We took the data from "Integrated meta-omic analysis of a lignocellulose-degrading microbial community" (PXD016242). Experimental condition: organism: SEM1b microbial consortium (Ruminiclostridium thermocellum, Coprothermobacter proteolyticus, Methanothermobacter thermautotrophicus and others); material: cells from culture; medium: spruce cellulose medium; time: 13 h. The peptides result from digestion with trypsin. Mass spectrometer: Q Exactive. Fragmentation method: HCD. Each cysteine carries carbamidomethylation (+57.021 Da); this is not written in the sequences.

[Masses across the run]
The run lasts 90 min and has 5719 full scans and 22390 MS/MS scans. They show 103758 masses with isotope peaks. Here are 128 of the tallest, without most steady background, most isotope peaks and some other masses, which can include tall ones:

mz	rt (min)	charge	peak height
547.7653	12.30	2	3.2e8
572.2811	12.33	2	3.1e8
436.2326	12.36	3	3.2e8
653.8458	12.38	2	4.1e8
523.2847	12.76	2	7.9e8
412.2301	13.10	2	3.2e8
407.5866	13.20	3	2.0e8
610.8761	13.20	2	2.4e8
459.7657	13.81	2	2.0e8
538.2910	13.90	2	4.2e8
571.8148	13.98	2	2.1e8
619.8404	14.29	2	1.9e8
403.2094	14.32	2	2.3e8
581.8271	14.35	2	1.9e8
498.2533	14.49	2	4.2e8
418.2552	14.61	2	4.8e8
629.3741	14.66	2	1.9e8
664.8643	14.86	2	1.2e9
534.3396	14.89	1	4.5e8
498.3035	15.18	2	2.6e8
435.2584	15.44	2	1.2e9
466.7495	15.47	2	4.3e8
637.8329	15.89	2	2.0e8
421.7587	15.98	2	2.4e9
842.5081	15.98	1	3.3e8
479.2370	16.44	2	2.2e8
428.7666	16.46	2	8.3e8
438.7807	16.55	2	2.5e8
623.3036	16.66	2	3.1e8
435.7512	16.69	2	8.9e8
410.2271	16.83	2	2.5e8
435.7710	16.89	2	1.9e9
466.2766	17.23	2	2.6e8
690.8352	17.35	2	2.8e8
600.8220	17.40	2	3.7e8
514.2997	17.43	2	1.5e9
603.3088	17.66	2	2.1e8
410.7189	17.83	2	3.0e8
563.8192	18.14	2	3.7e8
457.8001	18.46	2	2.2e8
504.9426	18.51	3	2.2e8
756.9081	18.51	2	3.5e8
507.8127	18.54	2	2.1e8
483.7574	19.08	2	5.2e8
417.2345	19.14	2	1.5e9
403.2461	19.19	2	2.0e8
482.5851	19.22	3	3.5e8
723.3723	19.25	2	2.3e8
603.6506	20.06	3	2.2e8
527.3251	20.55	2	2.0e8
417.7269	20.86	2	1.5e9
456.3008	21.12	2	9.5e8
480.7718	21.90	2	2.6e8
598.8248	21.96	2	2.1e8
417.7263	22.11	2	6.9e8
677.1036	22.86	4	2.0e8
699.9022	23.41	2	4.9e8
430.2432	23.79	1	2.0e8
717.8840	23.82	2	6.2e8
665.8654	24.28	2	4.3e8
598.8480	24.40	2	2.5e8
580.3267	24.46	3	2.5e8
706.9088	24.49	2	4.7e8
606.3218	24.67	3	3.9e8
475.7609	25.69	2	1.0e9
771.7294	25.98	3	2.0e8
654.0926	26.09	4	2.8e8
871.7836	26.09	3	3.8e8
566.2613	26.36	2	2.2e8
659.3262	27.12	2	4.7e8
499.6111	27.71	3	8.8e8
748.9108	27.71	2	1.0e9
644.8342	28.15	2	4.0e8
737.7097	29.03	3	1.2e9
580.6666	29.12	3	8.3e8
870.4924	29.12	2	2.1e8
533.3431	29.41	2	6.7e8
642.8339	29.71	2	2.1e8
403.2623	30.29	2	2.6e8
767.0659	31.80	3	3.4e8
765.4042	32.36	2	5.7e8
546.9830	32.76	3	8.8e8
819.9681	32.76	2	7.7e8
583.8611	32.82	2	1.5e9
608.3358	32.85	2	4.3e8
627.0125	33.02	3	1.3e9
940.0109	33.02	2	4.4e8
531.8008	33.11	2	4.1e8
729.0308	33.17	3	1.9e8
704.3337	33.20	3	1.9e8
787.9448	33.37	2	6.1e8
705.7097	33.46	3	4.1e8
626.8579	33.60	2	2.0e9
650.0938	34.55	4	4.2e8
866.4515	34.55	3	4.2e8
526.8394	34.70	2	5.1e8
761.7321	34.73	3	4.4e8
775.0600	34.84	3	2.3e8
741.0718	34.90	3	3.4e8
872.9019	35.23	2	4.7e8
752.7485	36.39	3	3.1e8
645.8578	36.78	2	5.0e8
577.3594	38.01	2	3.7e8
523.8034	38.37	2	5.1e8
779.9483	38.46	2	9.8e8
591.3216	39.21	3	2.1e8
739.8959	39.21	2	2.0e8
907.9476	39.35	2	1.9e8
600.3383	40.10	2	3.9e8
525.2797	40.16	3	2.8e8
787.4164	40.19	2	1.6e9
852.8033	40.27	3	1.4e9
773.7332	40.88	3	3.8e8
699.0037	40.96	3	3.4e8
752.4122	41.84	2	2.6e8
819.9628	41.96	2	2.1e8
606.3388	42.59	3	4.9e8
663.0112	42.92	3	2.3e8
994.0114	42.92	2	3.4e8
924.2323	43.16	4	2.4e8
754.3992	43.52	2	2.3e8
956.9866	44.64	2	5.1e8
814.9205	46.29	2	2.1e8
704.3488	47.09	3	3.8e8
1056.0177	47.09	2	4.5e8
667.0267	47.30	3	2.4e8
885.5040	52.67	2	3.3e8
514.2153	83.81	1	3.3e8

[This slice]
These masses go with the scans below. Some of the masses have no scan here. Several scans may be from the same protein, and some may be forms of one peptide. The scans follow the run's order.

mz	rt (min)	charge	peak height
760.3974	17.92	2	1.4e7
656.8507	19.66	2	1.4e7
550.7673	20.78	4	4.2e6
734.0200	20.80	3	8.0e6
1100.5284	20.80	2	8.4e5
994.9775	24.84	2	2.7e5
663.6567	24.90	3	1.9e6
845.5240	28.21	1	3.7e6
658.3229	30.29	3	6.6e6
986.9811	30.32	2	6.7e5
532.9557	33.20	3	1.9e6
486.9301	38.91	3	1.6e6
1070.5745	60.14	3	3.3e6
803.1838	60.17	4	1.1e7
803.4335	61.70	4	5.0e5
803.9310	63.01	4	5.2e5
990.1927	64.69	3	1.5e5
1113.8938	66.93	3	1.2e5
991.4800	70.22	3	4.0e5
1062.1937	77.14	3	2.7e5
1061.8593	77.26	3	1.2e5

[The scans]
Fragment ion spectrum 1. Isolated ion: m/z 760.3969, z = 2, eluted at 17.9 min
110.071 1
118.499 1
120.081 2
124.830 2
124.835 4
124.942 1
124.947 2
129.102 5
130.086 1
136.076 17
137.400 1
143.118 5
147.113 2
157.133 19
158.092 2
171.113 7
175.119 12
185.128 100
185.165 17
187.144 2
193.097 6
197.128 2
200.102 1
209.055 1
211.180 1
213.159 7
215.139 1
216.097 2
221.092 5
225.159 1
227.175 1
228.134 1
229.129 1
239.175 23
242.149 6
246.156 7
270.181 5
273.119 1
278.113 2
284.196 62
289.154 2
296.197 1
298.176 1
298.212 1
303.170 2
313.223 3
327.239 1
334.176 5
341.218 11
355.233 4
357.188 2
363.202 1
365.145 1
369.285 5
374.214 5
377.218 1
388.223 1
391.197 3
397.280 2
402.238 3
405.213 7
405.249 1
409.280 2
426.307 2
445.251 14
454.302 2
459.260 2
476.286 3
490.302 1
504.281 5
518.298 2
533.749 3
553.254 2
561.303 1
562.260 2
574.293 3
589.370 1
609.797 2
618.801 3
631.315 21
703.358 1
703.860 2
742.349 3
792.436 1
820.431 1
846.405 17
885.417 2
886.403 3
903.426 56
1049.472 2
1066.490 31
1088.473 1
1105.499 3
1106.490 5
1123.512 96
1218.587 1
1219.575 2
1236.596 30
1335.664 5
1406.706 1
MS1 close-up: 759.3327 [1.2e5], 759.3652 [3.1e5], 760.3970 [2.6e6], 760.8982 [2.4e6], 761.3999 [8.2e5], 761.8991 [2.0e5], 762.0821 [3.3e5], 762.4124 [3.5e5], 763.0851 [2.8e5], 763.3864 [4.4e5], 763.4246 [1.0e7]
Assignment: IAVIGYGSQGEAQAR [almost certain, 99%]
Annotated peaks: [(185.13, "b2"), (1123.51, "y11"), (284.20, "b3"), (903.43, "y9"), (1066.49, "y10"), (1236.60, "y12"), (631.32, "y6"), (157.13, "a2"), (185.17, "internal-VI-CO"), (136.08, "Imm-Y"), (846.41, "y8"), (445.25, "y4"), (175.12, "y1"), (341.22, "internal-AVIG"), (171.11, "internal-AV"), (213.16, "internal-VI"), (246.16, "y2"), (193.10, "internal-GY-CO"), (369.29, "a4"), (1335.66, "y13"), (334.18, "internal-IGY"), (1106.49, "y11-NH3"), (270.18, "internal-VIG"), (374.21, "y3"), (143.12, "internal-AV-CO"), (221.09, "internal-GY"), (391.20, "internal-IGYG"), (1105.50, "y11-H2O"), (618.80, "y12++"), (533.75, "y10++"), (574.29, "y5"), (742.35, "y7-NH3"), (886.40, "y9-NH3"), (426.31, "a5"), (562.26, "y11++"), (397.28, "b4"), (885.42, "y9-H2O"), (609.80, "y12-H2O++"), (703.86, "y14++"), (454.30, "b5"), (278.11, "internal-GYG"), (357.19, "y3-NH3"), (553.25, "y11-H2O++"), (1049.47, "y10-NH3"), (158.09, "y1-NH3"), (1219.58, "y12-NH3"), (216.10, "internal-SQ"), (229.13, "y2-NH3"), (1406.71, "y14"), (200.10, "internal-AQ"), (365.15, "internal-GYGS"), (1218.59, "y12-H2O"), (273.12, "internal-GSQ")]

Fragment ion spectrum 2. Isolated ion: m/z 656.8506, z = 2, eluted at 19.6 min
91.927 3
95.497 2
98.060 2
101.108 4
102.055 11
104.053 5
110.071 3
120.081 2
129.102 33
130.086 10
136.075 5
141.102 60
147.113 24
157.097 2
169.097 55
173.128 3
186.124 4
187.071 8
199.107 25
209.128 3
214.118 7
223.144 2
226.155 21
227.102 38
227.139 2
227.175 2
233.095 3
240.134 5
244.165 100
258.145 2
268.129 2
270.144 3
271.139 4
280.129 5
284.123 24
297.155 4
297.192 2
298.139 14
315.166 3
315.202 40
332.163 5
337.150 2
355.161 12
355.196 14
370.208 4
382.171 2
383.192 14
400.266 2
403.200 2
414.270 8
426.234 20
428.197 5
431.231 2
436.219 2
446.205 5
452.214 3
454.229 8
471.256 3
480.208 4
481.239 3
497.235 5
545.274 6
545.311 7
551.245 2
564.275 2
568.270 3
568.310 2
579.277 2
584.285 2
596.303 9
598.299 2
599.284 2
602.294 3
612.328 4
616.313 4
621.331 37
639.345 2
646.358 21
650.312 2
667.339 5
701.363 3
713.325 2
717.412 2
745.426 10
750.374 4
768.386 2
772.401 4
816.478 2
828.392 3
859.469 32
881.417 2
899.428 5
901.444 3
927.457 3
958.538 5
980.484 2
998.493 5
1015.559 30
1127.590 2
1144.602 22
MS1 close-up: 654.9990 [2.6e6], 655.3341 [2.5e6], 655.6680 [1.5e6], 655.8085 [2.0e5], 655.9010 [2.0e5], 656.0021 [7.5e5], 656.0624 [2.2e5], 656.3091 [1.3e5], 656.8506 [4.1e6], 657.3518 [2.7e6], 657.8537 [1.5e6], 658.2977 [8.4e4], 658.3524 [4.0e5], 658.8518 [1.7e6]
Assignment: APEGVNVTMVAPK [almost certain, 99%]
Annotated peaks: [(244.17, "y2"), (141.10, "a2"), (169.10, "b2"), (315.20, "y3"), (227.10, "internal-PE"), (621.33, "y12++"), (129.10, "y1-H2O"), (859.47, "y8"), (1015.56, "y10"), (199.11, "internal-PE-CO"), (284.12, "internal-PEG"), (147.11, "y1"), (1144.60, "y11"), (226.16, "y2-H2O"), (646.36, "y6"), (426.23, "a5"), (383.19, "internal-PEGV"), (298.14, "b3"), (355.16, "b4"), (102.06, "Imm-E"), (745.43, "y7"), (130.09, "y1-NH3"), (596.30, "internal-PEGVNV"), (454.23, "b5"), (414.27, "y4"), (187.07, "internal-EG"), (214.12, "internal-VN"), (545.31, "y5"), (332.16, "internal-VTM"), (497.24, "internal-PEGVN"), (998.49, "b10"), (899.43, "b9"), (280.13, "b3-H2O"), (958.54, "y9"), (446.21, "internal-NVTM"), (667.34, "b7"), (104.05, "Imm-M"), (271.14, "internal-GVN"), (370.21, "internal-GVNV"), (101.11, "Imm-K"), (186.12, "internal-VN-CO"), (612.33, "y12-H2O++"), (750.37, "b8-H2O"), (270.14, "a3"), (568.27, "b6"), (315.17, "y6-NH3++"), (233.10, "internal-TM"), (471.26, "y9-NH3++"), (551.25, "b6-NH3"), (768.39, "b8"), (403.20, "internal-TMVA"), (980.48, "b10-H2O"), (227.14, "y2-NH3"), (881.42, "b9-H2O"), (431.23, "internal-VTMV"), (157.10, "internal-GV"), (650.31, "b7-NH3"), (297.19, "y3-H2O"), (639.35, "a7"), (436.22, "b5-H2O"), (337.15, "b4-H2O")]

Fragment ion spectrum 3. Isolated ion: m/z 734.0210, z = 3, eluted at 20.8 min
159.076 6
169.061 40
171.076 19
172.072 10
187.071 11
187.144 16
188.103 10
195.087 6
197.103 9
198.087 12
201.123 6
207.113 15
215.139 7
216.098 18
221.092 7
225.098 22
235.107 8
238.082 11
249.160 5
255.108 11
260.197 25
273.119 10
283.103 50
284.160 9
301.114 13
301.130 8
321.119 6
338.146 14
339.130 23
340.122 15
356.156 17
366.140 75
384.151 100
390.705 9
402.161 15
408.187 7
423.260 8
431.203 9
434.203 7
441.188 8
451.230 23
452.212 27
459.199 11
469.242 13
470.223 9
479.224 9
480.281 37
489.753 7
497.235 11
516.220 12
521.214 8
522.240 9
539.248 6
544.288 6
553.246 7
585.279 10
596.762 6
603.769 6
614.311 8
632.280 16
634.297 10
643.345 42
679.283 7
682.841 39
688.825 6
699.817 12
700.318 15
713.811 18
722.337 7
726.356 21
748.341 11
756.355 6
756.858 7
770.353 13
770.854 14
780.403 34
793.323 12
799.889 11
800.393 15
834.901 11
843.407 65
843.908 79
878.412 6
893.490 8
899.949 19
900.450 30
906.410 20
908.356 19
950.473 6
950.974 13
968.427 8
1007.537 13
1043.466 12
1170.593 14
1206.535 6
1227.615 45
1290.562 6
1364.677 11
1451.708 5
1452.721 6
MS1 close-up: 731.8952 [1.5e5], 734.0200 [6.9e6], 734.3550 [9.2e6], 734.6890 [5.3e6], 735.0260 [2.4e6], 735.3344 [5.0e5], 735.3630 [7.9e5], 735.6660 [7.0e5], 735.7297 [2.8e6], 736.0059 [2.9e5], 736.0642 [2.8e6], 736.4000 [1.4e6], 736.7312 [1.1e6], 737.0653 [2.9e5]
Assignment: EGNTISFSHGYNIHYGYIK [almost certain, 99%]
Annotated peaks: [(384.15, "b4-H2O"), (843.91, "y14++ isotope"), (843.41, "y14++"), (283.10, "b3-H2O"), (1227.62, "y10"), (643.35, "y5"), (169.06, "b2-H2O"), (682.84, "y11++"), (480.28, "y4"), (780.40, "y6"), (900.45, "y15++ isotope"), (260.20, "y2"), (225.10, "internal-SH"), (726.36, "y12++"), (899.95, "y15++"), (216.10, "internal-NT"), (187.14, "internal-TI-CO"), (800.39, "y13++ isotope"), (402.16, "b4"), (207.11, "internal-SF-CO"), (770.85, "b14-H2O++ isotope"), (1170.59, "y9"), (301.11, "b3"), (1007.54, "y8"), (950.97, "y16++ isotope"), (770.35, "b14-H2O++"), (198.09, "internal-NT-H2O"), (1364.68, "y11"), (799.89, "y13++"), (187.07, "b2"), (459.20, "internal-SFSH"), (834.90, "y14-NH3++"), (497.24, "b5-H2O"), (273.12, "a3"), (172.07, "internal-GN"), (188.10, "internal-NT-CO"), (197.10, "internal-SH-CO"), (390.71, "y6++"), (423.26, "y3"), (614.31, "y10++"), (893.49, "y7"), (235.11, "internal-SF"), (521.21, "internal-HYGY"), (301.13, "internal-HY"), (221.09, "internal-GY"), (215.14, "internal-TI"), (195.09, "internal-HG"), (950.47, "y16++"), (201.12, "internal-IS"), (1452.72, "y12 isotope"), (159.08, "a2"), (1451.71, "y12")]

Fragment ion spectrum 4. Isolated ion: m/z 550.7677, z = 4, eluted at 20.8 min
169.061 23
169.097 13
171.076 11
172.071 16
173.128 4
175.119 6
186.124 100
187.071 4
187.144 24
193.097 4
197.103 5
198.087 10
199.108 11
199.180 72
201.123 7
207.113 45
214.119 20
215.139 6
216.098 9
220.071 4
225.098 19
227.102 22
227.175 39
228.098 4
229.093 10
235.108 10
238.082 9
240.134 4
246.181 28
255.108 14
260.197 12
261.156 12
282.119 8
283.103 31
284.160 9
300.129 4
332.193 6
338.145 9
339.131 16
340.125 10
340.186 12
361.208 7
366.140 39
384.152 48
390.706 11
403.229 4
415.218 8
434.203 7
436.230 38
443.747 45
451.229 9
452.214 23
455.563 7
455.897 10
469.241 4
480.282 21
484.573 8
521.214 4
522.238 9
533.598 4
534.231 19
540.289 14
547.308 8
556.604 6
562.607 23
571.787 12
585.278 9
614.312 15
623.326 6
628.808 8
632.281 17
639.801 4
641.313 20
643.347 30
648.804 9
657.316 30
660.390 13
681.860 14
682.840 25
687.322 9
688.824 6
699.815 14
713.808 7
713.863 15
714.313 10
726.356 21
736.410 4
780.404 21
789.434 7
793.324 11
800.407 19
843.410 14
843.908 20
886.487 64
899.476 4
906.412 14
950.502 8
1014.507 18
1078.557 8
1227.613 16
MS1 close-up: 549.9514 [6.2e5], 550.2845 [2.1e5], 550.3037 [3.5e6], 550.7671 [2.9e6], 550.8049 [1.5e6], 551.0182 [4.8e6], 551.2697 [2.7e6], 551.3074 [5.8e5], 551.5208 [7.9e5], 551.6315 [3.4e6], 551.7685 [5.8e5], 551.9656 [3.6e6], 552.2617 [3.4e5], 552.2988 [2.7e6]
The same neutral mass as scan 3, in a different charge state and at about the same time. Shared peaks include scan 3's y5, y6, y6++, y10, y10++, y11++, y12++ and y14++.
Assignment: EGNTISFSHGYNIHYGYIK [almost certain, 99%]
Annotated peaks: [(384.15, "b4-H2O"), (283.10, "b3-H2O"), (643.35, "y5"), (682.84, "y11++"), (169.06, "b2-H2O"), (562.61, "y14+++"), (480.28, "y4"), (726.36, "y12++"), (780.40, "y6"), (843.91, "y14++ isotope"), (1227.61, "y10"), (614.31, "y10++"), (843.41, "y14++"), (260.20, "y2"), (390.71, "y6++"), (455.90, "y11+++ isotope"), (484.57, "y12+++"), (282.12, "internal-SHG"), (455.56, "y11+++"), (521.21, "internal-HYGY"), (533.60, "y13+++"), (187.07, "b2")]

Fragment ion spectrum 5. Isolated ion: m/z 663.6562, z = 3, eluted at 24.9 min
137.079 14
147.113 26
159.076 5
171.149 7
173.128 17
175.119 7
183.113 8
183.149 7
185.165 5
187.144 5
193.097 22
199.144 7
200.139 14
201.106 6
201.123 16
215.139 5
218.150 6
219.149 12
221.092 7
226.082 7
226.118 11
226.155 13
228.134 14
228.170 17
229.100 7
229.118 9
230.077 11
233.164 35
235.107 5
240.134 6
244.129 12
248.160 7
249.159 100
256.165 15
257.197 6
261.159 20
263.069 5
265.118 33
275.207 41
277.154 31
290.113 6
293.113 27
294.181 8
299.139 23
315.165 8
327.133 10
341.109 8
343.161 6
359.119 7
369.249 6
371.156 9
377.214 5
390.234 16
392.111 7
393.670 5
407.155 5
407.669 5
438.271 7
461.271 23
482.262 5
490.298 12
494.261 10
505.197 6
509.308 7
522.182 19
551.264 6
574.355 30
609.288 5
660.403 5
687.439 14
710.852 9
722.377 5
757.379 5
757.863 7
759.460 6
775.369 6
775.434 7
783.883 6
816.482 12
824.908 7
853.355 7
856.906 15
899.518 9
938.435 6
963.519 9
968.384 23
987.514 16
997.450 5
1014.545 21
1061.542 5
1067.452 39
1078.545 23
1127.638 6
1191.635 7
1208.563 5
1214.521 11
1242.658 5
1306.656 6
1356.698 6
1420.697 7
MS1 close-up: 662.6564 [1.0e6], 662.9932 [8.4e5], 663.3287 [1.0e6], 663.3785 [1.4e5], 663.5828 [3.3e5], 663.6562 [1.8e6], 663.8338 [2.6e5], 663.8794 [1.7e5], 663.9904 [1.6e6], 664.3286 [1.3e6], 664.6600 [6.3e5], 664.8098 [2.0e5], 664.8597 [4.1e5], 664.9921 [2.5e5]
Assignment: IYYENDIDM(ox)EILADKK [almost certain, 99%]
Annotated peaks: [(249.16, "a2"), (275.21, "y2"), (277.15, "b2"), (574.36, "y5"), (147.11, "y1"), (461.27, "y4"), (1078.55, "y9"), (1014.55, "y9-CH4SO"), (522.18, "internal-YEND"), (390.23, "y3"), (856.91, "y14++"), (687.44, "y6"), (816.48, "y7"), (710.85, "y12++"), (963.52, "y8"), (899.52, "y8-CH4SO"), (341.11, "internal-END-H2O"), (315.17, "internal-ADK"), (359.12, "internal-END"), (1420.70, "y12"), (1191.64, "y10"), (824.91, "y14-CH4SO++"), (392.11, "internal-DM(ox)E"), (775.37, "y13++"), (1306.66, "y11"), (1356.70, "y12-CH4SO"), (343.16, "internal-NDI"), (938.44, "y15++"), (505.20, "internal-IDM(ox)E"), (257.20, "y2-H2O"), (407.16, "internal-YEN"), (1242.66, "y11-CH4SO"), (482.26, "y8++")]

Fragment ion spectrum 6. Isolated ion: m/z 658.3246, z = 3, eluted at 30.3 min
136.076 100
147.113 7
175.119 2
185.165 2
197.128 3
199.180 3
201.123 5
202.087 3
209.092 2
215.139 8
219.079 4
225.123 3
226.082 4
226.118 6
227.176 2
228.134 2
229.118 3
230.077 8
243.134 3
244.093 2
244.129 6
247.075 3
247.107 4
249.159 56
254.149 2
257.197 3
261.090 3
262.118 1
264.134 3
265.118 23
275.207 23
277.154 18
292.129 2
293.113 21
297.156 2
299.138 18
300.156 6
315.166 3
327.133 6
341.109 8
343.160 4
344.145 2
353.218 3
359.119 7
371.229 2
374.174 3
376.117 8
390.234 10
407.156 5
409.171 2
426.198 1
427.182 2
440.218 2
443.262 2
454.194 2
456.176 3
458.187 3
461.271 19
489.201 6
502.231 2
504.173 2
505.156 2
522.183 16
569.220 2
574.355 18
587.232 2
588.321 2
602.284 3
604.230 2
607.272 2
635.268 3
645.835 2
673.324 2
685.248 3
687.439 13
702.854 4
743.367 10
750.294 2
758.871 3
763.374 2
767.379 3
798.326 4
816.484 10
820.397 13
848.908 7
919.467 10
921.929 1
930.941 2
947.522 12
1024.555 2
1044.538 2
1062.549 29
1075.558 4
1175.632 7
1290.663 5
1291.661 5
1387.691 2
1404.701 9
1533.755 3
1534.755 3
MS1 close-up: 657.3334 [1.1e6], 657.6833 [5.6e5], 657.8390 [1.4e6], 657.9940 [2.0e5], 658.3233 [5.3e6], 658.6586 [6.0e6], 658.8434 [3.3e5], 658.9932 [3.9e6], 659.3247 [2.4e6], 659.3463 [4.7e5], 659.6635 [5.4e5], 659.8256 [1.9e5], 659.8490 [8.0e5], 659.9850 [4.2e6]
Compared with scan 5, the neutral mass is about 15.99 Da lighter. The peaks in common include that scan's b2, y1, y2, y3, y4, y5, y6 and y7. Moved by the same mass: scan 5's y8 to 947.52, y9 to 1062.55, y10 to 1175.63, y11 to 1290.66, y12 to 1404.70.
Assignment: IYYENDIDMEILADKK [almost certain, 99%]
Annotated peaks: [(136.08, "Imm-Y"), (249.16, "a2"), (1062.55, "y9"), (265.12, "internal-YE-CO"), (275.21, "y2"), (293.11, "internal-YE"), (461.27, "y4"), (574.36, "y5"), (277.15, "b2"), (299.14, "internal-YY-CO"), (522.18, "internal-YEND"), (687.44, "y6"), (947.52, "y8"), (816.48, "y7"), (390.23, "y3"), (1404.70, "y12"), (376.12, "internal-DME"), (341.11, "internal-END-H2O"), (230.08, "internal-ND"), (215.14, "internal-EI-CO"), (147.11, "y1"), (848.91, "y14++"), (359.12, "internal-END"), (1175.63, "y10"), (244.13, "internal-DK"), (327.13, "internal-YY"), (489.20, "internal-IDME"), (300.16, "internal-LAD"), (1291.66, "y11 isotope"), (407.16, "internal-YEN"), (201.12, "internal-DI-CO"), (1290.66, "y11"), (343.16, "internal-NDI"), (702.85, "y12++"), (226.08, "internal-EN-H2O"), (798.33, "b6"), (219.08, "internal-DM-CO"), (199.18, "internal-IL-CO"), (315.17, "internal-ADK"), (225.12, "internal-EI-H2O"), (458.19, "internal-NDID"), (229.12, "internal-DI"), (243.13, "internal-EI"), (257.20, "y2-H2O"), (456.18, "internal-YYE"), (247.08, "internal-DM"), (261.09, "internal-ME"), (1534.76, "y13 isotope"), (767.38, "y13++"), (1533.76, "y13"), (374.17, "internal-MEI"), (440.22, "b3"), (1044.54, "y9-H2O"), (227.18, "internal-IL"), (344.15, "internal-DID"), (443.26, "y4-H2O"), (588.32, "y10++"), (244.09, "internal-EN"), (645.84, "y11++"), (921.93, "y15-NH3++")]

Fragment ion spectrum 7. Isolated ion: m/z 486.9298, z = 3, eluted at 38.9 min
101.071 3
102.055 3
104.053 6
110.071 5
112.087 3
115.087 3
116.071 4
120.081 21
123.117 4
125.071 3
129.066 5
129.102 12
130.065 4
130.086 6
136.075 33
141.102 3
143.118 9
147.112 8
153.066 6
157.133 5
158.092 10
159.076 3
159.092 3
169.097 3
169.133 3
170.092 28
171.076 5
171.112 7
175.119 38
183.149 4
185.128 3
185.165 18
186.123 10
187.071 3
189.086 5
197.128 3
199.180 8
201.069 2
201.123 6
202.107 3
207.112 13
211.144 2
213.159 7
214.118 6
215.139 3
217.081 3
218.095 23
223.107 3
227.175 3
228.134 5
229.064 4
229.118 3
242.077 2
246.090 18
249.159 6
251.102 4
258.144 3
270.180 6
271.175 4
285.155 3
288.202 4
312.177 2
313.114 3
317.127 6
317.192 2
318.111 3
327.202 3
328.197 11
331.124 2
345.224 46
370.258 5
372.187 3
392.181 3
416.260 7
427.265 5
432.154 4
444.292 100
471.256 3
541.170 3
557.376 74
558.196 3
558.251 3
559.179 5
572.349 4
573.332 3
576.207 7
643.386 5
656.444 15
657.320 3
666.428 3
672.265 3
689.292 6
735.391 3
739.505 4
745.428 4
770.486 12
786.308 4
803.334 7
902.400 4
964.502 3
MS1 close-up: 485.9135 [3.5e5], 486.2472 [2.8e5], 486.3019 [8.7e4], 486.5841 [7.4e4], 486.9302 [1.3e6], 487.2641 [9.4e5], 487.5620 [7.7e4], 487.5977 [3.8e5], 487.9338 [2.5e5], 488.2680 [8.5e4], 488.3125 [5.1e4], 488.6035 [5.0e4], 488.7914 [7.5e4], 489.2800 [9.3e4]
Assignment: NMADSGLNVIVGLR [almost certain, 99%]
Annotated peaks: [(444.29, "y4"), (557.38, "y5"), (345.22, "y3"), (175.12, "y1"), (218.10, "a2"), (246.09, "b2"), (185.17, "internal-VI-CO"), (656.44, "y6"), (770.49, "y7"), (328.20, "y3-NH3"), (186.12, "internal-NV-CO"), (158.09, "y1-NH3"), (143.12, "internal-GL-CO"), (576.21, "b6"), (213.16, "internal-VI"), (171.11, "internal-GL"), (803.33, "b8"), (317.13, "b3"), (270.18, "internal-IVG"), (104.05, "Imm-M"), (214.12, "internal-NV"), (689.29, "b7"), (427.27, "y4-NH3"), (559.18, "b6-NH3"), (228.13, "internal-LN"), (288.20, "y2"), (432.15, "b4"), (786.31, "b8-NH3"), (902.40, "b9"), (229.06, "b2-NH3"), (271.18, "y2-NH3"), (558.20, "b6-H2O"), (159.08, "internal-AD-CO"), (327.20, "internal-LNV"), (112.09, "Imm-R-NH3"), (285.16, "internal-GLN"), (672.27, "b7-NH3"), (372.19, "internal-SGLN"), (258.14, "internal-SGL"), (318.11, "internal-MAD"), (187.07, "internal-AD"), (331.12, "internal-ADSG")]

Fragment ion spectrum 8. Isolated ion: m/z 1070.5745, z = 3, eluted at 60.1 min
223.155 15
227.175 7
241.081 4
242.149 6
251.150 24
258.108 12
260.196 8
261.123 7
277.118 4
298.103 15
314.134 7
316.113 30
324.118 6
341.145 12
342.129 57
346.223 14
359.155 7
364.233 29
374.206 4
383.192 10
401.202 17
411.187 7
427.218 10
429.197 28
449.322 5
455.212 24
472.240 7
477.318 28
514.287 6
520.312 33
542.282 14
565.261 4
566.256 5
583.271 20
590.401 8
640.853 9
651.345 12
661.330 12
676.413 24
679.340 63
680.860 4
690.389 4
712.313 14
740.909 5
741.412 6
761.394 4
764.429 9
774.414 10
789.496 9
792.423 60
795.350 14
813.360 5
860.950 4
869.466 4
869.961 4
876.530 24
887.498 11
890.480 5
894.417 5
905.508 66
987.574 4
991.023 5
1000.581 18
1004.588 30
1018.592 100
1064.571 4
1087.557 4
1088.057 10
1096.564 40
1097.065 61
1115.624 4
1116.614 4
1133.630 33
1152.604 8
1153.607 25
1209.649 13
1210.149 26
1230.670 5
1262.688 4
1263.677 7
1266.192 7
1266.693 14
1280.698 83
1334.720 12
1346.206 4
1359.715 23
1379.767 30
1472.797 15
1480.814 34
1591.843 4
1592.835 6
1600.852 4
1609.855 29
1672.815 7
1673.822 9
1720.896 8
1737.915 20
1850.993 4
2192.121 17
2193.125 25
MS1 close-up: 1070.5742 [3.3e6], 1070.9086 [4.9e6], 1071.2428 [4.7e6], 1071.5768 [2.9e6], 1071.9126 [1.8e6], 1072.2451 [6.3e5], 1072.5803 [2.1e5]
Assignment: EADIIHILIPDEIQETVFEQSIRPYLK [almost certain, 99%]
Annotated peaks: [(1018.59, "b9"), (1280.70, "y10"), (905.51, "b8"), (679.34, "b6"), (1097.07, "y18++ isotope"), (792.42, "b7"), (342.13, "internal-PDE"), (1096.56, "y18++"), (1480.81, "y12"), (520.31, "y4"), (1133.63, "y9"), (1004.59, "y8"), (1379.77, "y11"), (316.11, "b3"), (364.23, "internal-IIH"), (1609.86, "y13"), (429.20, "b4"), (477.32, "internal-IIHI"), (1210.15, "y20++ isotope"), (2193.13, "y18 isotope"), (251.15, "internal-IH"), (876.53, "y7"), (455.21, "internal-IPDE"), (676.41, "y5"), (1359.72, "b12"), (583.27, "internal-PDEIQ"), (1737.92, "y14"), (1000.58, "b9-H2O"), (401.20, "a4"), (2192.12, "y18"), (298.10, "b3-H2O"), (223.16, "internal-IH-CO"), (1472.80, "b13"), (542.28, "b5"), (1266.69, "y21++ isotope"), (712.31, "internal-PDEIQE"), (1209.65, "y20++"), (651.35, "a6"), (341.15, "internal-QET-H2O"), (1334.72, "y22++"), (661.33, "b6-H2O"), (258.11, "internal-QE"), (887.50, "b8-H2O"), (1088.06, "y18-NH3++"), (774.41, "b7-H2O"), (789.50, "y6"), (640.85, "y10++"), (764.43, "a7"), (1720.90, "y14-NH3"), (260.20, "y2"), (1263.68, "y10-NH3"), (1266.19, "y21++"), (359.16, "internal-QET"), (227.18, "internal-II"), (472.24, "internal-IQET"), (261.12, "internal-PY"), (411.19, "b4-H2O"), (1592.84, "y13-NH3"), (242.15, "internal-IQ"), (324.12, "internal-PDE-H2O"), (514.29, "a5"), (741.41, "y12++ isotope"), (1230.67, "b11"), (740.91, "y12++"), (690.39, "y11++"), (869.96, "y14++ isotope"), (1087.56, "y18-H2O++"), (1591.84, "y13-H2O"), (1850.99, "y15"), (277.12, "internal-FE"), (1600.85, "b14"), (374.21, "internal-PYL"), (1116.61, "y9-NH3"), (1262.69, "y10-H2O"), (860.95, "y14-NH3++"), (1064.57, "precursor-H2O+++"), (869.47, "y14++")]

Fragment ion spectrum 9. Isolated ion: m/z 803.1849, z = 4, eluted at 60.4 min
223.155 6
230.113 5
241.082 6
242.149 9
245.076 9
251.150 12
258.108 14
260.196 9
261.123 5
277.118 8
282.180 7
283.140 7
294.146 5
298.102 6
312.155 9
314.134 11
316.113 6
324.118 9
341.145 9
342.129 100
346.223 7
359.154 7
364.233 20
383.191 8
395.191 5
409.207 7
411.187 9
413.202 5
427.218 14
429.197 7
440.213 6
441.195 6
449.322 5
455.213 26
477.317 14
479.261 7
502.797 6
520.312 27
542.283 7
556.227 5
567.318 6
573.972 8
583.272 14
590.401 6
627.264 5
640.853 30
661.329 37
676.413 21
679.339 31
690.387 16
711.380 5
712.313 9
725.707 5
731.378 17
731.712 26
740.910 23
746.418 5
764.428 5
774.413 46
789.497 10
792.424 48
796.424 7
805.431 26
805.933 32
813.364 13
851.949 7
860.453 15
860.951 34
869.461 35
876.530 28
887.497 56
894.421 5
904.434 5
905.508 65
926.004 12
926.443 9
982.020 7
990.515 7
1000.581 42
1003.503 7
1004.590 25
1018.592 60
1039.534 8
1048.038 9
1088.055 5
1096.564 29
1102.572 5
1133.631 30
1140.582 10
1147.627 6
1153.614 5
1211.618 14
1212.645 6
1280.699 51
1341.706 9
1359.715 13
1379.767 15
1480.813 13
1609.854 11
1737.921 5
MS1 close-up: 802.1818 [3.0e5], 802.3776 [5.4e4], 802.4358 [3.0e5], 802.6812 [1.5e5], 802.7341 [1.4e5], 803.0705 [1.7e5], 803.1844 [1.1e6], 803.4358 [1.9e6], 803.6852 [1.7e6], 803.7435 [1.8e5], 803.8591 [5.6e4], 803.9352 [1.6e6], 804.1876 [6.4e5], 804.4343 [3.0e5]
The same neutral mass as scan 8, in a different charge state and at about the same time. Recurring here: scan 8's y11, y11++, y12, y12++, y13, y14, y14++ and y18++.
Assignment: EADIIHILIPDEIQETVFEQSIRPYLK [almost certain, 99%]
Annotated peaks: [(342.13, "internal-PDE"), (905.51, "b8"), (1018.59, "b9"), (887.50, "b8-H2O"), (1280.70, "y10"), (792.42, "b7"), (774.41, "b7-H2O"), (1000.58, "b9-H2O"), (661.33, "b6-H2O"), (869.46, "y14++"), (860.95, "y14-NH3++"), (805.93, "y13++ isotope"), (679.34, "b6"), (640.85, "y10++"), (1133.63, "y9"), (1096.56, "y18++"), (876.53, "y7"), (520.31, "y4"), (805.43, "y13++"), (455.21, "internal-IPDE"), (731.71, "y18+++ isotope"), (1004.59, "y8"), (740.91, "y12++"), (676.41, "y5"), (364.23, "internal-IIH"), (731.38, "y18+++"), (690.39, "y11++"), (1379.77, "y11"), (860.45, "y14-H2O++"), (258.11, "internal-QE"), (477.32, "internal-IIHI"), (583.27, "internal-PDEIQ"), (1359.72, "b12"), (1480.81, "y12"), (251.15, "internal-IH"), (926.00, "y15++"), (1609.85, "y13"), (789.50, "y6"), (245.08, "internal-DE"), (260.20, "y2"), (1048.04, "y17++"), (341.15, "internal-QET-H2O"), (712.31, "internal-PDEIQE"), (242.15, "internal-IQ"), (324.12, "internal-PDE-H2O"), (411.19, "b4-H2O"), (1341.71, "b12-H2O"), (277.12, "internal-FE"), (1039.53, "y17-NH3++"), (429.20, "b4"), (542.28, "b5"), (990.52, "y16++"), (796.42, "y13-H2O++"), (359.15, "internal-QET"), (479.26, "internal-DIIH"), (982.02, "y16-NH3++"), (316.11, "b3"), (298.10, "b3-H2O"), (567.32, "y9++"), (502.80, "y8++"), (223.16, "internal-IH-CO"), (1737.92, "y14"), (764.43, "a7"), (1088.06, "y18-NH3++"), (261.12, "internal-PY"), (230.11, "internal-QE-CO")]

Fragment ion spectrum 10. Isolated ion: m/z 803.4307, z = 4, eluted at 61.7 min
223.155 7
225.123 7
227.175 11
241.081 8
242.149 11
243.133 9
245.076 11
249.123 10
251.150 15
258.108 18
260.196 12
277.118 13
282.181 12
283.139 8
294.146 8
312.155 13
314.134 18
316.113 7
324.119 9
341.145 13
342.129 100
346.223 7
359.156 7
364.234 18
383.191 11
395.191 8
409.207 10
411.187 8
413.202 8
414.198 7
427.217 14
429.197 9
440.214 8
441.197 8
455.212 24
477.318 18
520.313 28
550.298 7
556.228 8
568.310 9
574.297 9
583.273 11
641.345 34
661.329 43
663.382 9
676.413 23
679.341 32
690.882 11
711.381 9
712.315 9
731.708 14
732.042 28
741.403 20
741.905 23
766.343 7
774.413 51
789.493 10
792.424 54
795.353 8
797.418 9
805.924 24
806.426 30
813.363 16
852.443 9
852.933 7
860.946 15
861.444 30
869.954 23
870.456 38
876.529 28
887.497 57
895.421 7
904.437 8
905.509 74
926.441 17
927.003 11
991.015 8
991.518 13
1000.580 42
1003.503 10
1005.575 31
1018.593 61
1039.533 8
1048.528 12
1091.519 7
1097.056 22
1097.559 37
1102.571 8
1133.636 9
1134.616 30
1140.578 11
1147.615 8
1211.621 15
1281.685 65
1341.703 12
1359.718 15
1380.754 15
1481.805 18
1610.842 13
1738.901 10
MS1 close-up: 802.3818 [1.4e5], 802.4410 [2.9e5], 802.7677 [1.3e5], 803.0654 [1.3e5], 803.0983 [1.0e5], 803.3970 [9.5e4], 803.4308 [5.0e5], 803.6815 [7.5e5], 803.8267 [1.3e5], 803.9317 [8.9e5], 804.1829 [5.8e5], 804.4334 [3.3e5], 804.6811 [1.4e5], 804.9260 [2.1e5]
Compared with scan 9, the neutral mass is about 0.98 Da heavier. The peaks in common include scan 9's b8, b9, b12, y2, y4, y5, y6 and y7. Moved by the same mass, divided by the ion's charge: that scan's y8 to 1005.58, y9 to 1134.62, y10 to 1281.69, y10++ to 641.35, y11 to 1380.75.
Assignment: EADIIHILIPDEIQETVFEQ(deam)SIRPYLK [almost certain, 99%]
Annotated peaks: [(342.13, "internal-PDE"), (905.51, "b8"), (1281.69, "y10"), (1018.59, "b9"), (887.50, "b8-H2O"), (792.42, "b7"), (774.41, "b7-H2O"), (661.33, "b6-H2O"), (1000.58, "b9-H2O"), (870.46, "y14++ isotope"), (1097.56, "y18++ isotope"), (641.35, "y10++"), (679.34, "b6"), (1005.58, "y8"), (806.43, "y13++ isotope"), (1134.62, "y9"), (861.44, "y14-NH3++"), (520.31, "y4"), (876.53, "y7"), (732.04, "y18+++ isotope"), (805.92, "y13++"), (455.21, "internal-IPDE"), (741.91, "y12++ isotope"), (676.41, "y5"), (869.95, "y14++"), (1097.06, "y18++"), (741.40, "y12++"), (364.23, "internal-IIH"), (258.11, "internal-QE"), (1481.81, "y12"), (477.32, "internal-IIHI"), (1380.75, "y11"), (251.15, "internal-IH"), (1359.72, "b12"), (860.95, "y14-H2O++"), (731.71, "y18+++"), (341.15, "internal-QET-H2O"), (277.12, "internal-FE"), (991.52, "y16++ isotope"), (1610.84, "y13"), (260.20, "y2"), (1048.53, "y17++"), (1341.70, "b12-H2O"), (583.27, "internal-PDEIQ"), (245.08, "internal-DE"), (227.18, "internal-II"), (242.15, "internal-IQ"), (690.88, "y11++"), (789.49, "y6"), (1738.90, "y14"), (249.12, "internal-FE-CO"), (429.20, "b4"), (712.32, "internal-PDEIQE"), (324.12, "internal-PDE-H2O"), (797.42, "y13-NH3++"), (243.13, "internal-EI"), (411.19, "b4-H2O"), (991.02, "y16++"), (1039.53, "y17-H2O++"), (223.16, "internal-IH-CO"), (316.11, "b3"), (225.12, "internal-EI-H2O"), (359.16, "internal-QET")]

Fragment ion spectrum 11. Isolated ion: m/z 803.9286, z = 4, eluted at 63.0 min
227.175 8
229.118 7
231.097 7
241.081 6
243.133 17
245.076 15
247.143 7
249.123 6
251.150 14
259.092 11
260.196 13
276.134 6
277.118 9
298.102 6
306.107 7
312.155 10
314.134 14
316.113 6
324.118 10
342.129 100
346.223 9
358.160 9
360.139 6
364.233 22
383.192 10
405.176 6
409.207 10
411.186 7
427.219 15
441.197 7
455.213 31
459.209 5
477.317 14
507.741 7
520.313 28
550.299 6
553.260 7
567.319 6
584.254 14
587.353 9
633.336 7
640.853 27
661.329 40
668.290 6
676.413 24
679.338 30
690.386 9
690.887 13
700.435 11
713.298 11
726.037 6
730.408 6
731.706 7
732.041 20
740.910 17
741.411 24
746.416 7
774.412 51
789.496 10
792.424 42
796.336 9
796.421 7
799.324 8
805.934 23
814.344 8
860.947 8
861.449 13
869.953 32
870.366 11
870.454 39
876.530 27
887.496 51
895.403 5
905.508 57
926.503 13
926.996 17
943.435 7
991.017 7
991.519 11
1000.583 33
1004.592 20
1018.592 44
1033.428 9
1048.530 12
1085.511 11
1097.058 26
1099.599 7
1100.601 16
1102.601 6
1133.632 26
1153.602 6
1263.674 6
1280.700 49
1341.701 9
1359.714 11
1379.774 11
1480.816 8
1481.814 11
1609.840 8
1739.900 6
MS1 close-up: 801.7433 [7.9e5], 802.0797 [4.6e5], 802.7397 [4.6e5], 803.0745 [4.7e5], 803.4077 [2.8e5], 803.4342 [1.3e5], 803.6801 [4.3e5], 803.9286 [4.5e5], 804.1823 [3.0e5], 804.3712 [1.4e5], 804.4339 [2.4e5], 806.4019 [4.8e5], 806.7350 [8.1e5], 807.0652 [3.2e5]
Assignment: EADIIHILIPDEIQ(deam)ETVFEQSIRPYLK as its M+2 isotope [highly likely, 90%]
Annotated peaks: [(342.13, "internal-PDE"), (905.51, "b8"), (887.50, "b8-H2O"), (774.41, "b7-H2O"), (1280.70, "y10"), (1018.59, "b9"), (792.42, "b7"), (661.33, "b6-H2O"), (870.45, "y14++ isotope"), (1000.58, "b9-H2O"), (869.95, "y14++"), (455.21, "internal-IPDE"), (679.34, "b6"), (520.31, "y4"), (876.53, "y7"), (640.85, "y10++"), (1133.63, "y9"), (1097.06, "y18++"), (741.41, "y12++ isotope"), (676.41, "y5"), (364.23, "internal-IIH"), (1004.59, "y8"), (732.04, "y18+++ isotope"), (740.91, "y12++"), (243.13, "internal-EI"), (245.08, "internal-DE"), (584.25, "internal-PDEIQ(deam)"), (251.15, "internal-IH"), (477.32, "internal-IIHI"), (690.89, "y11++ isotope"), (260.20, "y2"), (861.45, "y14-H2O++ isotope"), (926.50, "y15++"), (1048.53, "y17++"), (1379.77, "y11"), (991.52, "y16++ isotope"), (1481.81, "y12 isotope"), (1359.71, "b12"), (713.30, "internal-PDEIQ(deam)E"), (259.09, "internal-Q(deam)E"), (789.50, "y6"), (324.12, "internal-PDE-H2O"), (358.16, "internal-DEI"), (277.12, "internal-FE"), (690.39, "y11++"), (1341.70, "b12-H2O"), (1480.82, "y12"), (227.18, "internal-II"), (860.95, "y14-H2O++"), (231.10, "internal-ET"), (796.42, "y13-H2O++"), (411.19, "b4-H2O"), (247.14, "internal-VF"), (991.02, "y16++"), (229.12, "internal-DI"), (731.71, "y18+++"), (298.10, "b3-H2O"), (316.11, "b3"), (360.14, "internal-Q(deam)ET"), (249.12, "internal-FE-CO"), (567.32, "y9++"), (405.18, "internal-FEQ"), (1263.67, "y10-NH3"), (241.08, "internal-Q(deam)E-H2O"), (1153.60, "y19++"), (459.21, "internal-Q(deam)ETV")]

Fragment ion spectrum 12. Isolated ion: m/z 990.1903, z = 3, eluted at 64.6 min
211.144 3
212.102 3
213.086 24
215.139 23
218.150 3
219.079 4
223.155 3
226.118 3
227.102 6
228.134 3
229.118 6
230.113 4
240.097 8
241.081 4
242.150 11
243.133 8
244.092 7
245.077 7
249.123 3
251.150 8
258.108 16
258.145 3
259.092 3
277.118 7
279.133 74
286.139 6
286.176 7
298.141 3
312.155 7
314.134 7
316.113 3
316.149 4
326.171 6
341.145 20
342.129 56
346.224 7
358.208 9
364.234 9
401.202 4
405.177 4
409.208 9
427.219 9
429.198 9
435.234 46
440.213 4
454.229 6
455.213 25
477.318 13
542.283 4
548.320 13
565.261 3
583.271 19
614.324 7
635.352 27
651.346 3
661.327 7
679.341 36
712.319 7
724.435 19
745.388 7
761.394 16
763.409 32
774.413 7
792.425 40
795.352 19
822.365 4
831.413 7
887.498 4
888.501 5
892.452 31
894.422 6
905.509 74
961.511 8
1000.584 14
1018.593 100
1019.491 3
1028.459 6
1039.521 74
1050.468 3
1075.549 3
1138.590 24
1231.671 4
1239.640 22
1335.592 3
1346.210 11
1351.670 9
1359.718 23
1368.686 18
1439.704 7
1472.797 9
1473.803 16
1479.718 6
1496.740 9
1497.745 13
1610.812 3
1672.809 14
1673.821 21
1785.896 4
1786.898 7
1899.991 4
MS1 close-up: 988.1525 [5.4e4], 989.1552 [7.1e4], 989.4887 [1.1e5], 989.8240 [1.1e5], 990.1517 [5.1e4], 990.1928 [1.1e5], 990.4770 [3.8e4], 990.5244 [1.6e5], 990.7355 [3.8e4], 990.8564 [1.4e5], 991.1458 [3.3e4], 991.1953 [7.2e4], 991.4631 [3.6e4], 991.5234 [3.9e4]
Against scan 8, this peptide measures about 241.15 Da lighter. Recurring here: scan 8's b4, b5, b6, b7, b8, b9, b12 and b13. Shifted by that mass: that scan's y11 to 1138.59 (y9 here), y12 to 1239.64 (y10 here), y13 to 1368.69 (y11 here), y14 to 1496.74 (y12 here).
Assignment: EADIIHILIPDEIQETVFEQSIRPY [highly likely, 90%]
Annotated peaks: [(1018.59, "b9"), (279.13, "y2"), (905.51, "b8"), (1039.52, "y8"), (342.13, "internal-PDE"), (435.23, "y3"), (792.43, "b7"), (679.34, "b6"), (763.41, "y6"), (892.45, "y7"), (635.35, "y5"), (455.21, "internal-IPDE"), (213.09, "internal-PD"), (1138.59, "y9"), (215.14, "internal-EI-CO"), (1359.72, "b12"), (1239.64, "y10"), (583.27, "internal-PDEIQ"), (1368.69, "y11"), (1473.80, "b13 isotope"), (258.11, "internal-QE"), (1000.58, "b9-H2O"), (1497.75, "y12 isotope"), (477.32, "internal-IIHI"), (548.32, "y4"), (242.15, "internal-IQ"), (1472.80, "b13"), (429.20, "b4"), (1496.74, "y12"), (364.23, "internal-IIH"), (251.15, "internal-IH"), (243.13, "internal-EI"), (240.10, "internal-QE-H2O"), (712.32, "internal-PDEIQE"), (774.41, "b7-H2O"), (245.08, "internal-DE"), (277.12, "internal-FE"), (661.33, "b6-H2O"), (229.12, "internal-DI"), (1479.72, "y12-NH3"), (326.17, "internal-IPD"), (230.11, "internal-QE-CO"), (542.28, "b5"), (887.50, "b8-H2O"), (401.20, "a4"), (405.18, "internal-FEQ"), (211.14, "internal-IP"), (316.11, "b3"), (223.16, "internal-IH-CO"), (249.12, "internal-FE-CO"), (651.35, "a6")]

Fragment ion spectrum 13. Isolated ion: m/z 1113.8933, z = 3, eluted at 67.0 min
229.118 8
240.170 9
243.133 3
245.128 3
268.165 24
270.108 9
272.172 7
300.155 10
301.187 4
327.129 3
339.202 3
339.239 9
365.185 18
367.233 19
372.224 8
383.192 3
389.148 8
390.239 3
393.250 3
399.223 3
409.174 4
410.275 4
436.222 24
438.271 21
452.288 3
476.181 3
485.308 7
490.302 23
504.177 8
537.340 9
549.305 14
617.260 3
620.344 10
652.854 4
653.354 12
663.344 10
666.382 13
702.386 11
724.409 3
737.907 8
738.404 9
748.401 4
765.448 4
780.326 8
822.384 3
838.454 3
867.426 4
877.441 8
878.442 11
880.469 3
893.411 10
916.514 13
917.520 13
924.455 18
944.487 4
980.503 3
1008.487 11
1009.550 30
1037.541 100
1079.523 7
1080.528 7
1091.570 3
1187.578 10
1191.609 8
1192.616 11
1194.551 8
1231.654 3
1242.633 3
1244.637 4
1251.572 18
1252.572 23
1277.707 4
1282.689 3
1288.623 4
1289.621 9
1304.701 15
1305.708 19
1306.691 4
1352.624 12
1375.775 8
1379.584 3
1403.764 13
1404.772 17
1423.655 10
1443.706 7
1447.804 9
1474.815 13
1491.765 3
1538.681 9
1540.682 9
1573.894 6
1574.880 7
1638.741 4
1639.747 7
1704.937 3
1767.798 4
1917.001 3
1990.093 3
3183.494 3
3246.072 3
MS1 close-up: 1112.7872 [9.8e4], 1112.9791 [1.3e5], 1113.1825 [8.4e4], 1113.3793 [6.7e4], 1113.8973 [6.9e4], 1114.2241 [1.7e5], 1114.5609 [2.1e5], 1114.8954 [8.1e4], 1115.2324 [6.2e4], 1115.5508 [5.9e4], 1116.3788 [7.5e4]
Assignment: RTYLEGFGIPGLVAVEVDATGDAMEQALAM(ox)AK [almost certain, 99%]
Annotated peaks: [(1037.54, "b9"), (1009.55, "a9"), (268.17, "internal-GIP"), (436.22, "y4"), (1252.57, "y12 isotope"), (438.27, "internal-PGLVA"), (1305.71, "b12 isotope"), (367.23, "internal-PGLV"), (924.46, "b8"), (365.19, "y3"), (1251.57, "y12"), (1404.77, "b13 isotope"), (1304.70, "b12"), (549.31, "y5"), (1474.82, "b14"), (1403.76, "b13"), (1352.62, "y13"), (1008.49, "y9"), (702.39, "b13++"), (1192.62, "b11 isotope"), (663.34, "b5"), (1187.58, "y12-CH4SO"), (300.16, "internal-LEG"), (620.34, "y6"), (1423.66, "y14"), (1538.68, "y15"), (738.40, "b14++ isotope"), (537.34, "internal-PGLVAV"), (1375.78, "a13"), (877.44, "y8"), (389.15, "internal-MEQ"), (1194.55, "y11"), (372.22, "y4-CH4SO"), (737.91, "b14++"), (1191.61, "b11"), (1080.53, "y10 isotope"), (1079.52, "y10"), (485.31, "y5-CH4SO"), (1443.71, "b28-H2O++"), (301.19, "y3-CH4SO"), (1288.62, "y13-CH4SO"), (748.40, "y7"), (944.49, "y9-CH4SO"), (652.85, "b12++"), (867.43, "b7"), (1917.00, "b18"), (399.22, "internal-VAVE")]

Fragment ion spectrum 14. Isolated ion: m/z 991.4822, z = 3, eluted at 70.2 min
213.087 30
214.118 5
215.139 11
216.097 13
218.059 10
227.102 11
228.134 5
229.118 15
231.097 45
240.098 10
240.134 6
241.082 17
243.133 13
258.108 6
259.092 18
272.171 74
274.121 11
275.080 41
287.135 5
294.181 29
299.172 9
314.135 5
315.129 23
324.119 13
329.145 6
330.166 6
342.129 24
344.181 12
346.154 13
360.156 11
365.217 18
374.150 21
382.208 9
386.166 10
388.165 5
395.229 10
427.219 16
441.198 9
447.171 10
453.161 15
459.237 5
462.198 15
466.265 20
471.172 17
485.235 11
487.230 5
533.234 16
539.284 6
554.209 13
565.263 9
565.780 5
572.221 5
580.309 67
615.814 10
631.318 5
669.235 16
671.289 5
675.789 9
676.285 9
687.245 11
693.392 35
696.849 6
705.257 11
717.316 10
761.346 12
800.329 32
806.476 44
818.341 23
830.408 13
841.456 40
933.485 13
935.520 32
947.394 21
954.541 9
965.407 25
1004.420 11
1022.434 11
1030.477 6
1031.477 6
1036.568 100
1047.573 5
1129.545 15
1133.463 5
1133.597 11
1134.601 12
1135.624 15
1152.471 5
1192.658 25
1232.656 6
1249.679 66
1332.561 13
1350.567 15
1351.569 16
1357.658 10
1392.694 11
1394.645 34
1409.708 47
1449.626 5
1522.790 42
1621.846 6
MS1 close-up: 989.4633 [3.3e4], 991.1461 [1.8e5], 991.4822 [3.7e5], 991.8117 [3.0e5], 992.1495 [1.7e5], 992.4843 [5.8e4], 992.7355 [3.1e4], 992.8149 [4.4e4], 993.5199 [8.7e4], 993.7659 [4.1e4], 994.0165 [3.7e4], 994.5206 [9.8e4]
Assignment: EETETDLFGEQAVLCGGVTELINTAFK as its M+1 isotope [almost certain, 99%]
Annotated peaks: [(1036.57, "y9"), (580.31, "y5"), (1249.68, "y12"), (1409.71, "y13"), (231.10, "a2"), (806.48, "y7"), (1522.79, "y14"), (275.08, "internal-CGG"), (693.39, "y6"), (935.52, "y8"), (800.33, "b7-H2O"), (294.18, "y2"), (1192.66, "y11"), (965.41, "b8"), (342.13, "b3-H2O"), (315.13, "internal-GEQ"), (818.34, "b7"), (947.39, "b8-H2O"), (374.15, "internal-CGGV"), (466.27, "y4"), (365.22, "y3"), (259.09, "b2"), (241.08, "b2-H2O"), (471.17, "b4-H2O"), (1351.57, "b12 isotope"), (1135.62, "y10"), (462.20, "internal-FGEQ"), (229.12, "internal-DL"), (1350.57, "b12"), (1332.56, "b12-H2O"), (216.10, "internal-NT"), (243.13, "internal-EL"), (344.18, "internal-TEL"), (1004.42, "b9-H2O"), (215.14, "internal-EL-CO"), (274.12, "internal-LC"), (705.26, "b6"), (687.25, "b6-H2O"), (1022.43, "b9"), (395.23, "y7-NH3++"), (447.17, "internal-TETD"), (386.17, "internal-GEQA"), (218.06, "internal-CG"), (240.10, "internal-EQ-H2O"), (299.17, "internal-QAV"), (1232.66, "y12-NH3"), (696.85, "y13-NH3++"), (258.11, "internal-EQ"), (1621.85, "y15"), (330.17, "internal-TDL"), (329.15, "internal-EQA"), (228.13, "internal-IN"), (1133.46, "b10-H2O"), (572.22, "b5-H2O"), (214.12, "internal-GGV"), (388.17, "internal-LCGG"), (1449.63, "b13"), (287.14, "internal-NTA")]

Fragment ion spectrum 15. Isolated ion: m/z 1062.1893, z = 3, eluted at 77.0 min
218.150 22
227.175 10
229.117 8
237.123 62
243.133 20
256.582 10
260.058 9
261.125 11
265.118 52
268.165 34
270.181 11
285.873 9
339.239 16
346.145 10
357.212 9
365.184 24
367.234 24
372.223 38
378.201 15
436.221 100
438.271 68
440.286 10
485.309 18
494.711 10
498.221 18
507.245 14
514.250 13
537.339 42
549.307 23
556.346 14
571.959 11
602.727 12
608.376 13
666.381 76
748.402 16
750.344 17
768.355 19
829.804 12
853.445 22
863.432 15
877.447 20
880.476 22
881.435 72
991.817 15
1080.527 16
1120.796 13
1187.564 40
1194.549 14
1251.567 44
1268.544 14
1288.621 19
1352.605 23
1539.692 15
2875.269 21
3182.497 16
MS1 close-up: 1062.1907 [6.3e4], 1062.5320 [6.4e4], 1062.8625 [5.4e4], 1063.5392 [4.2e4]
Assignment: TYLEGFGIPGLVAVEVDATGDAMEQALAM(ox)AK as its M+1 isotope [highly likely, 90%]
Annotated peaks: [(436.22, "y4"), (881.44, "b8"), (438.27, "internal-PGLVA"), (237.12, "a2"), (265.12, "b2"), (1251.57, "y12"), (537.34, "internal-PGLVAV"), (1187.56, "y12-CH4SO"), (372.22, "y4-CH4SO"), (268.17, "internal-GIP"), (365.18, "y3"), (367.23, "internal-PGLV"), (549.31, "y5"), (1352.61, "y13"), (853.45, "a8"), (218.15, "y2"), (877.45, "y8"), (243.13, "internal-LE"), (768.36, "b7"), (1288.62, "y13-CH4SO"), (485.31, "y5-CH4SO"), (750.34, "b7-H2O"), (748.40, "y7"), (378.20, "b3"), (863.43, "b8-H2O"), (556.35, "y6-CH4SO"), (1194.55, "y11"), (507.25, "b4"), (270.18, "internal-GLV"), (229.12, "internal-VE")]

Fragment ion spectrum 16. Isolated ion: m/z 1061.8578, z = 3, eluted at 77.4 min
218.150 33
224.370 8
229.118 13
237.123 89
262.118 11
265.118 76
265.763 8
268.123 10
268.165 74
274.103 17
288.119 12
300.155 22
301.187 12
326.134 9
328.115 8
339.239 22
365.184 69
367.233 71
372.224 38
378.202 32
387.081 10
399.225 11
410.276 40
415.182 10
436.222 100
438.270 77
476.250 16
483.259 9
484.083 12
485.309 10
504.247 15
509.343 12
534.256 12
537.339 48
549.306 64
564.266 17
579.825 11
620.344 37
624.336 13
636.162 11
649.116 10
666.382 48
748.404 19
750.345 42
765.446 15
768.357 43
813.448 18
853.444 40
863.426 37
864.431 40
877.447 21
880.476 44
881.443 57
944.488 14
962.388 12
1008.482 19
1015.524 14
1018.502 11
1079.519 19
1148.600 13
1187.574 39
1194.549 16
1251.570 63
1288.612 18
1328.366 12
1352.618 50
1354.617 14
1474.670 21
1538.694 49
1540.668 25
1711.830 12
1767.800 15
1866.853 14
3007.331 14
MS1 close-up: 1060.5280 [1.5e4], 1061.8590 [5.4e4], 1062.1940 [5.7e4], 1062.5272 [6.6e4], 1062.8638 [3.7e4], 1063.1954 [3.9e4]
Relative to scan 13, the neutral mass is about 156.11 Da lighter. The peaks in common include that scan's y7, y8, y9, y10, y11, y12, y13 and y15. Moved by the same mass: that scan's b8 to 768.36 (b7 here), b9 to 881.44 (b8 here), b12 to 1148.60 (b11 here).
Assignment: TYLEGFGIPGLVAVEVDATGDAMEQALAM(ox)AK [almost certain, 99%]
Annotated peaks: [(436.22, "y4"), (237.12, "a2"), (438.27, "internal-PGLVA"), (265.12, "b2"), (268.17, "internal-GIP"), (367.23, "internal-PGLV"), (365.18, "y3"), (549.31, "y5"), (1251.57, "y12"), (881.44, "b8"), (1352.62, "y13"), (1538.69, "y15"), (537.34, "internal-PGLVAV"), (768.36, "b7"), (750.35, "b7-H2O"), (853.44, "a8"), (864.43, "b8-H2O isotope"), (1187.57, "y12-CH4SO"), (372.22, "y4-CH4SO"), (863.43, "b8-H2O"), (620.34, "y6"), (218.15, "y2"), (378.20, "b3"), (300.16, "internal-LEG"), (877.45, "y8"), (1079.52, "y10"), (748.40, "y7"), (1008.48, "y9"), (1288.61, "y13-CH4SO"), (813.45, "y8-CH4SO"), (564.27, "b5"), (274.10, "internal-TGD"), (1194.55, "y11"), (944.49, "y9-CH4SO"), (1015.52, "y10-CH4SO"), (1148.60, "b11"), (229.12, "internal-VE"), (301.19, "y3-CH4SO"), (288.12, "internal-DAT"), (399.23, "internal-VAVE"), (262.12, "internal-GFG"), (415.18, "internal-EVDA"), (485.31, "y5-CH4SO")]

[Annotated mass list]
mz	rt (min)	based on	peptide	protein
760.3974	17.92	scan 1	IAVIGYGSQGEAQAR	ilvC
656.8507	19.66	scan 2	APEGVNVTMVAPK	ilvC
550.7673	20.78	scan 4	EGNTISFSHGYNIHYGYIK	ilvC
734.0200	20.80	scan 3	EGNTISFSHGYNIHYGYIK	ilvC
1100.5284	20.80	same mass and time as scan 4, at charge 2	EGNTISFSHGYNIHYGYIK	ilvC
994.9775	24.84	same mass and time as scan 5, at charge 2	IYYENDIDM(ox)EILADKK	ilvC
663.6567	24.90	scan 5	IYYENDIDM(ox)EILADKK	ilvC
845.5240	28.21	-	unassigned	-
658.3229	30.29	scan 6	IYYENDIDMEILADKK	ilvC
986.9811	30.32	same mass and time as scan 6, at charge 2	IYYENDIDMEILADKK	ilvC
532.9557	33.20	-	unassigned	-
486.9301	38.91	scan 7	NMADSGLNVIVGLR	ilvC
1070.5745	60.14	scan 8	EADIIHILIPDEIQETVFEQSIRPYLK	ilvC
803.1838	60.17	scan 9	EADIIHILIPDEIQETVFEQSIRPYLK	ilvC
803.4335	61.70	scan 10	EADIIHILIPDEIQETVFEQ(deam)SIRPYLK	ilvC
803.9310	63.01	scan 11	EADIIHILIPDEIQ(deam)ETVFEQSIRPYLK as its M+2 isotope	ilvC
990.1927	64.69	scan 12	EADIIHILIPDEIQETVFEQSIRPY	ilvC
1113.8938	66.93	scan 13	RTYLEGFGIPGLVAVEVDATGDAMEQALAM(ox)AK	ilvC
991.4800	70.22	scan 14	EETETDLFGEQAVLCGGVTELINTAFK as its M+1 isotope	ilvC
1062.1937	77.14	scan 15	TYLEGFGIPGLVAVEVDATGDAMEQALAM(ox)AK as its M+1 isotope	ilvC
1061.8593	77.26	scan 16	TYLEGFGIPGLVAVEVDATGDAMEQALAM(ox)AK	ilvC

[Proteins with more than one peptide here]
- Scans 1, 2, 3, 4, 5, 6, 7, 8, 9, 10, 11, 12, 13, 14, 15 and 16: 10 peptides of Ketol-acid reductoisomerase (NADP(+)) (ilvC, O27491, Methanothermobacter thermautotrophicus). These scans cover residues 3-47, 72-130, 138-169 and 185-211 of its 328 residues.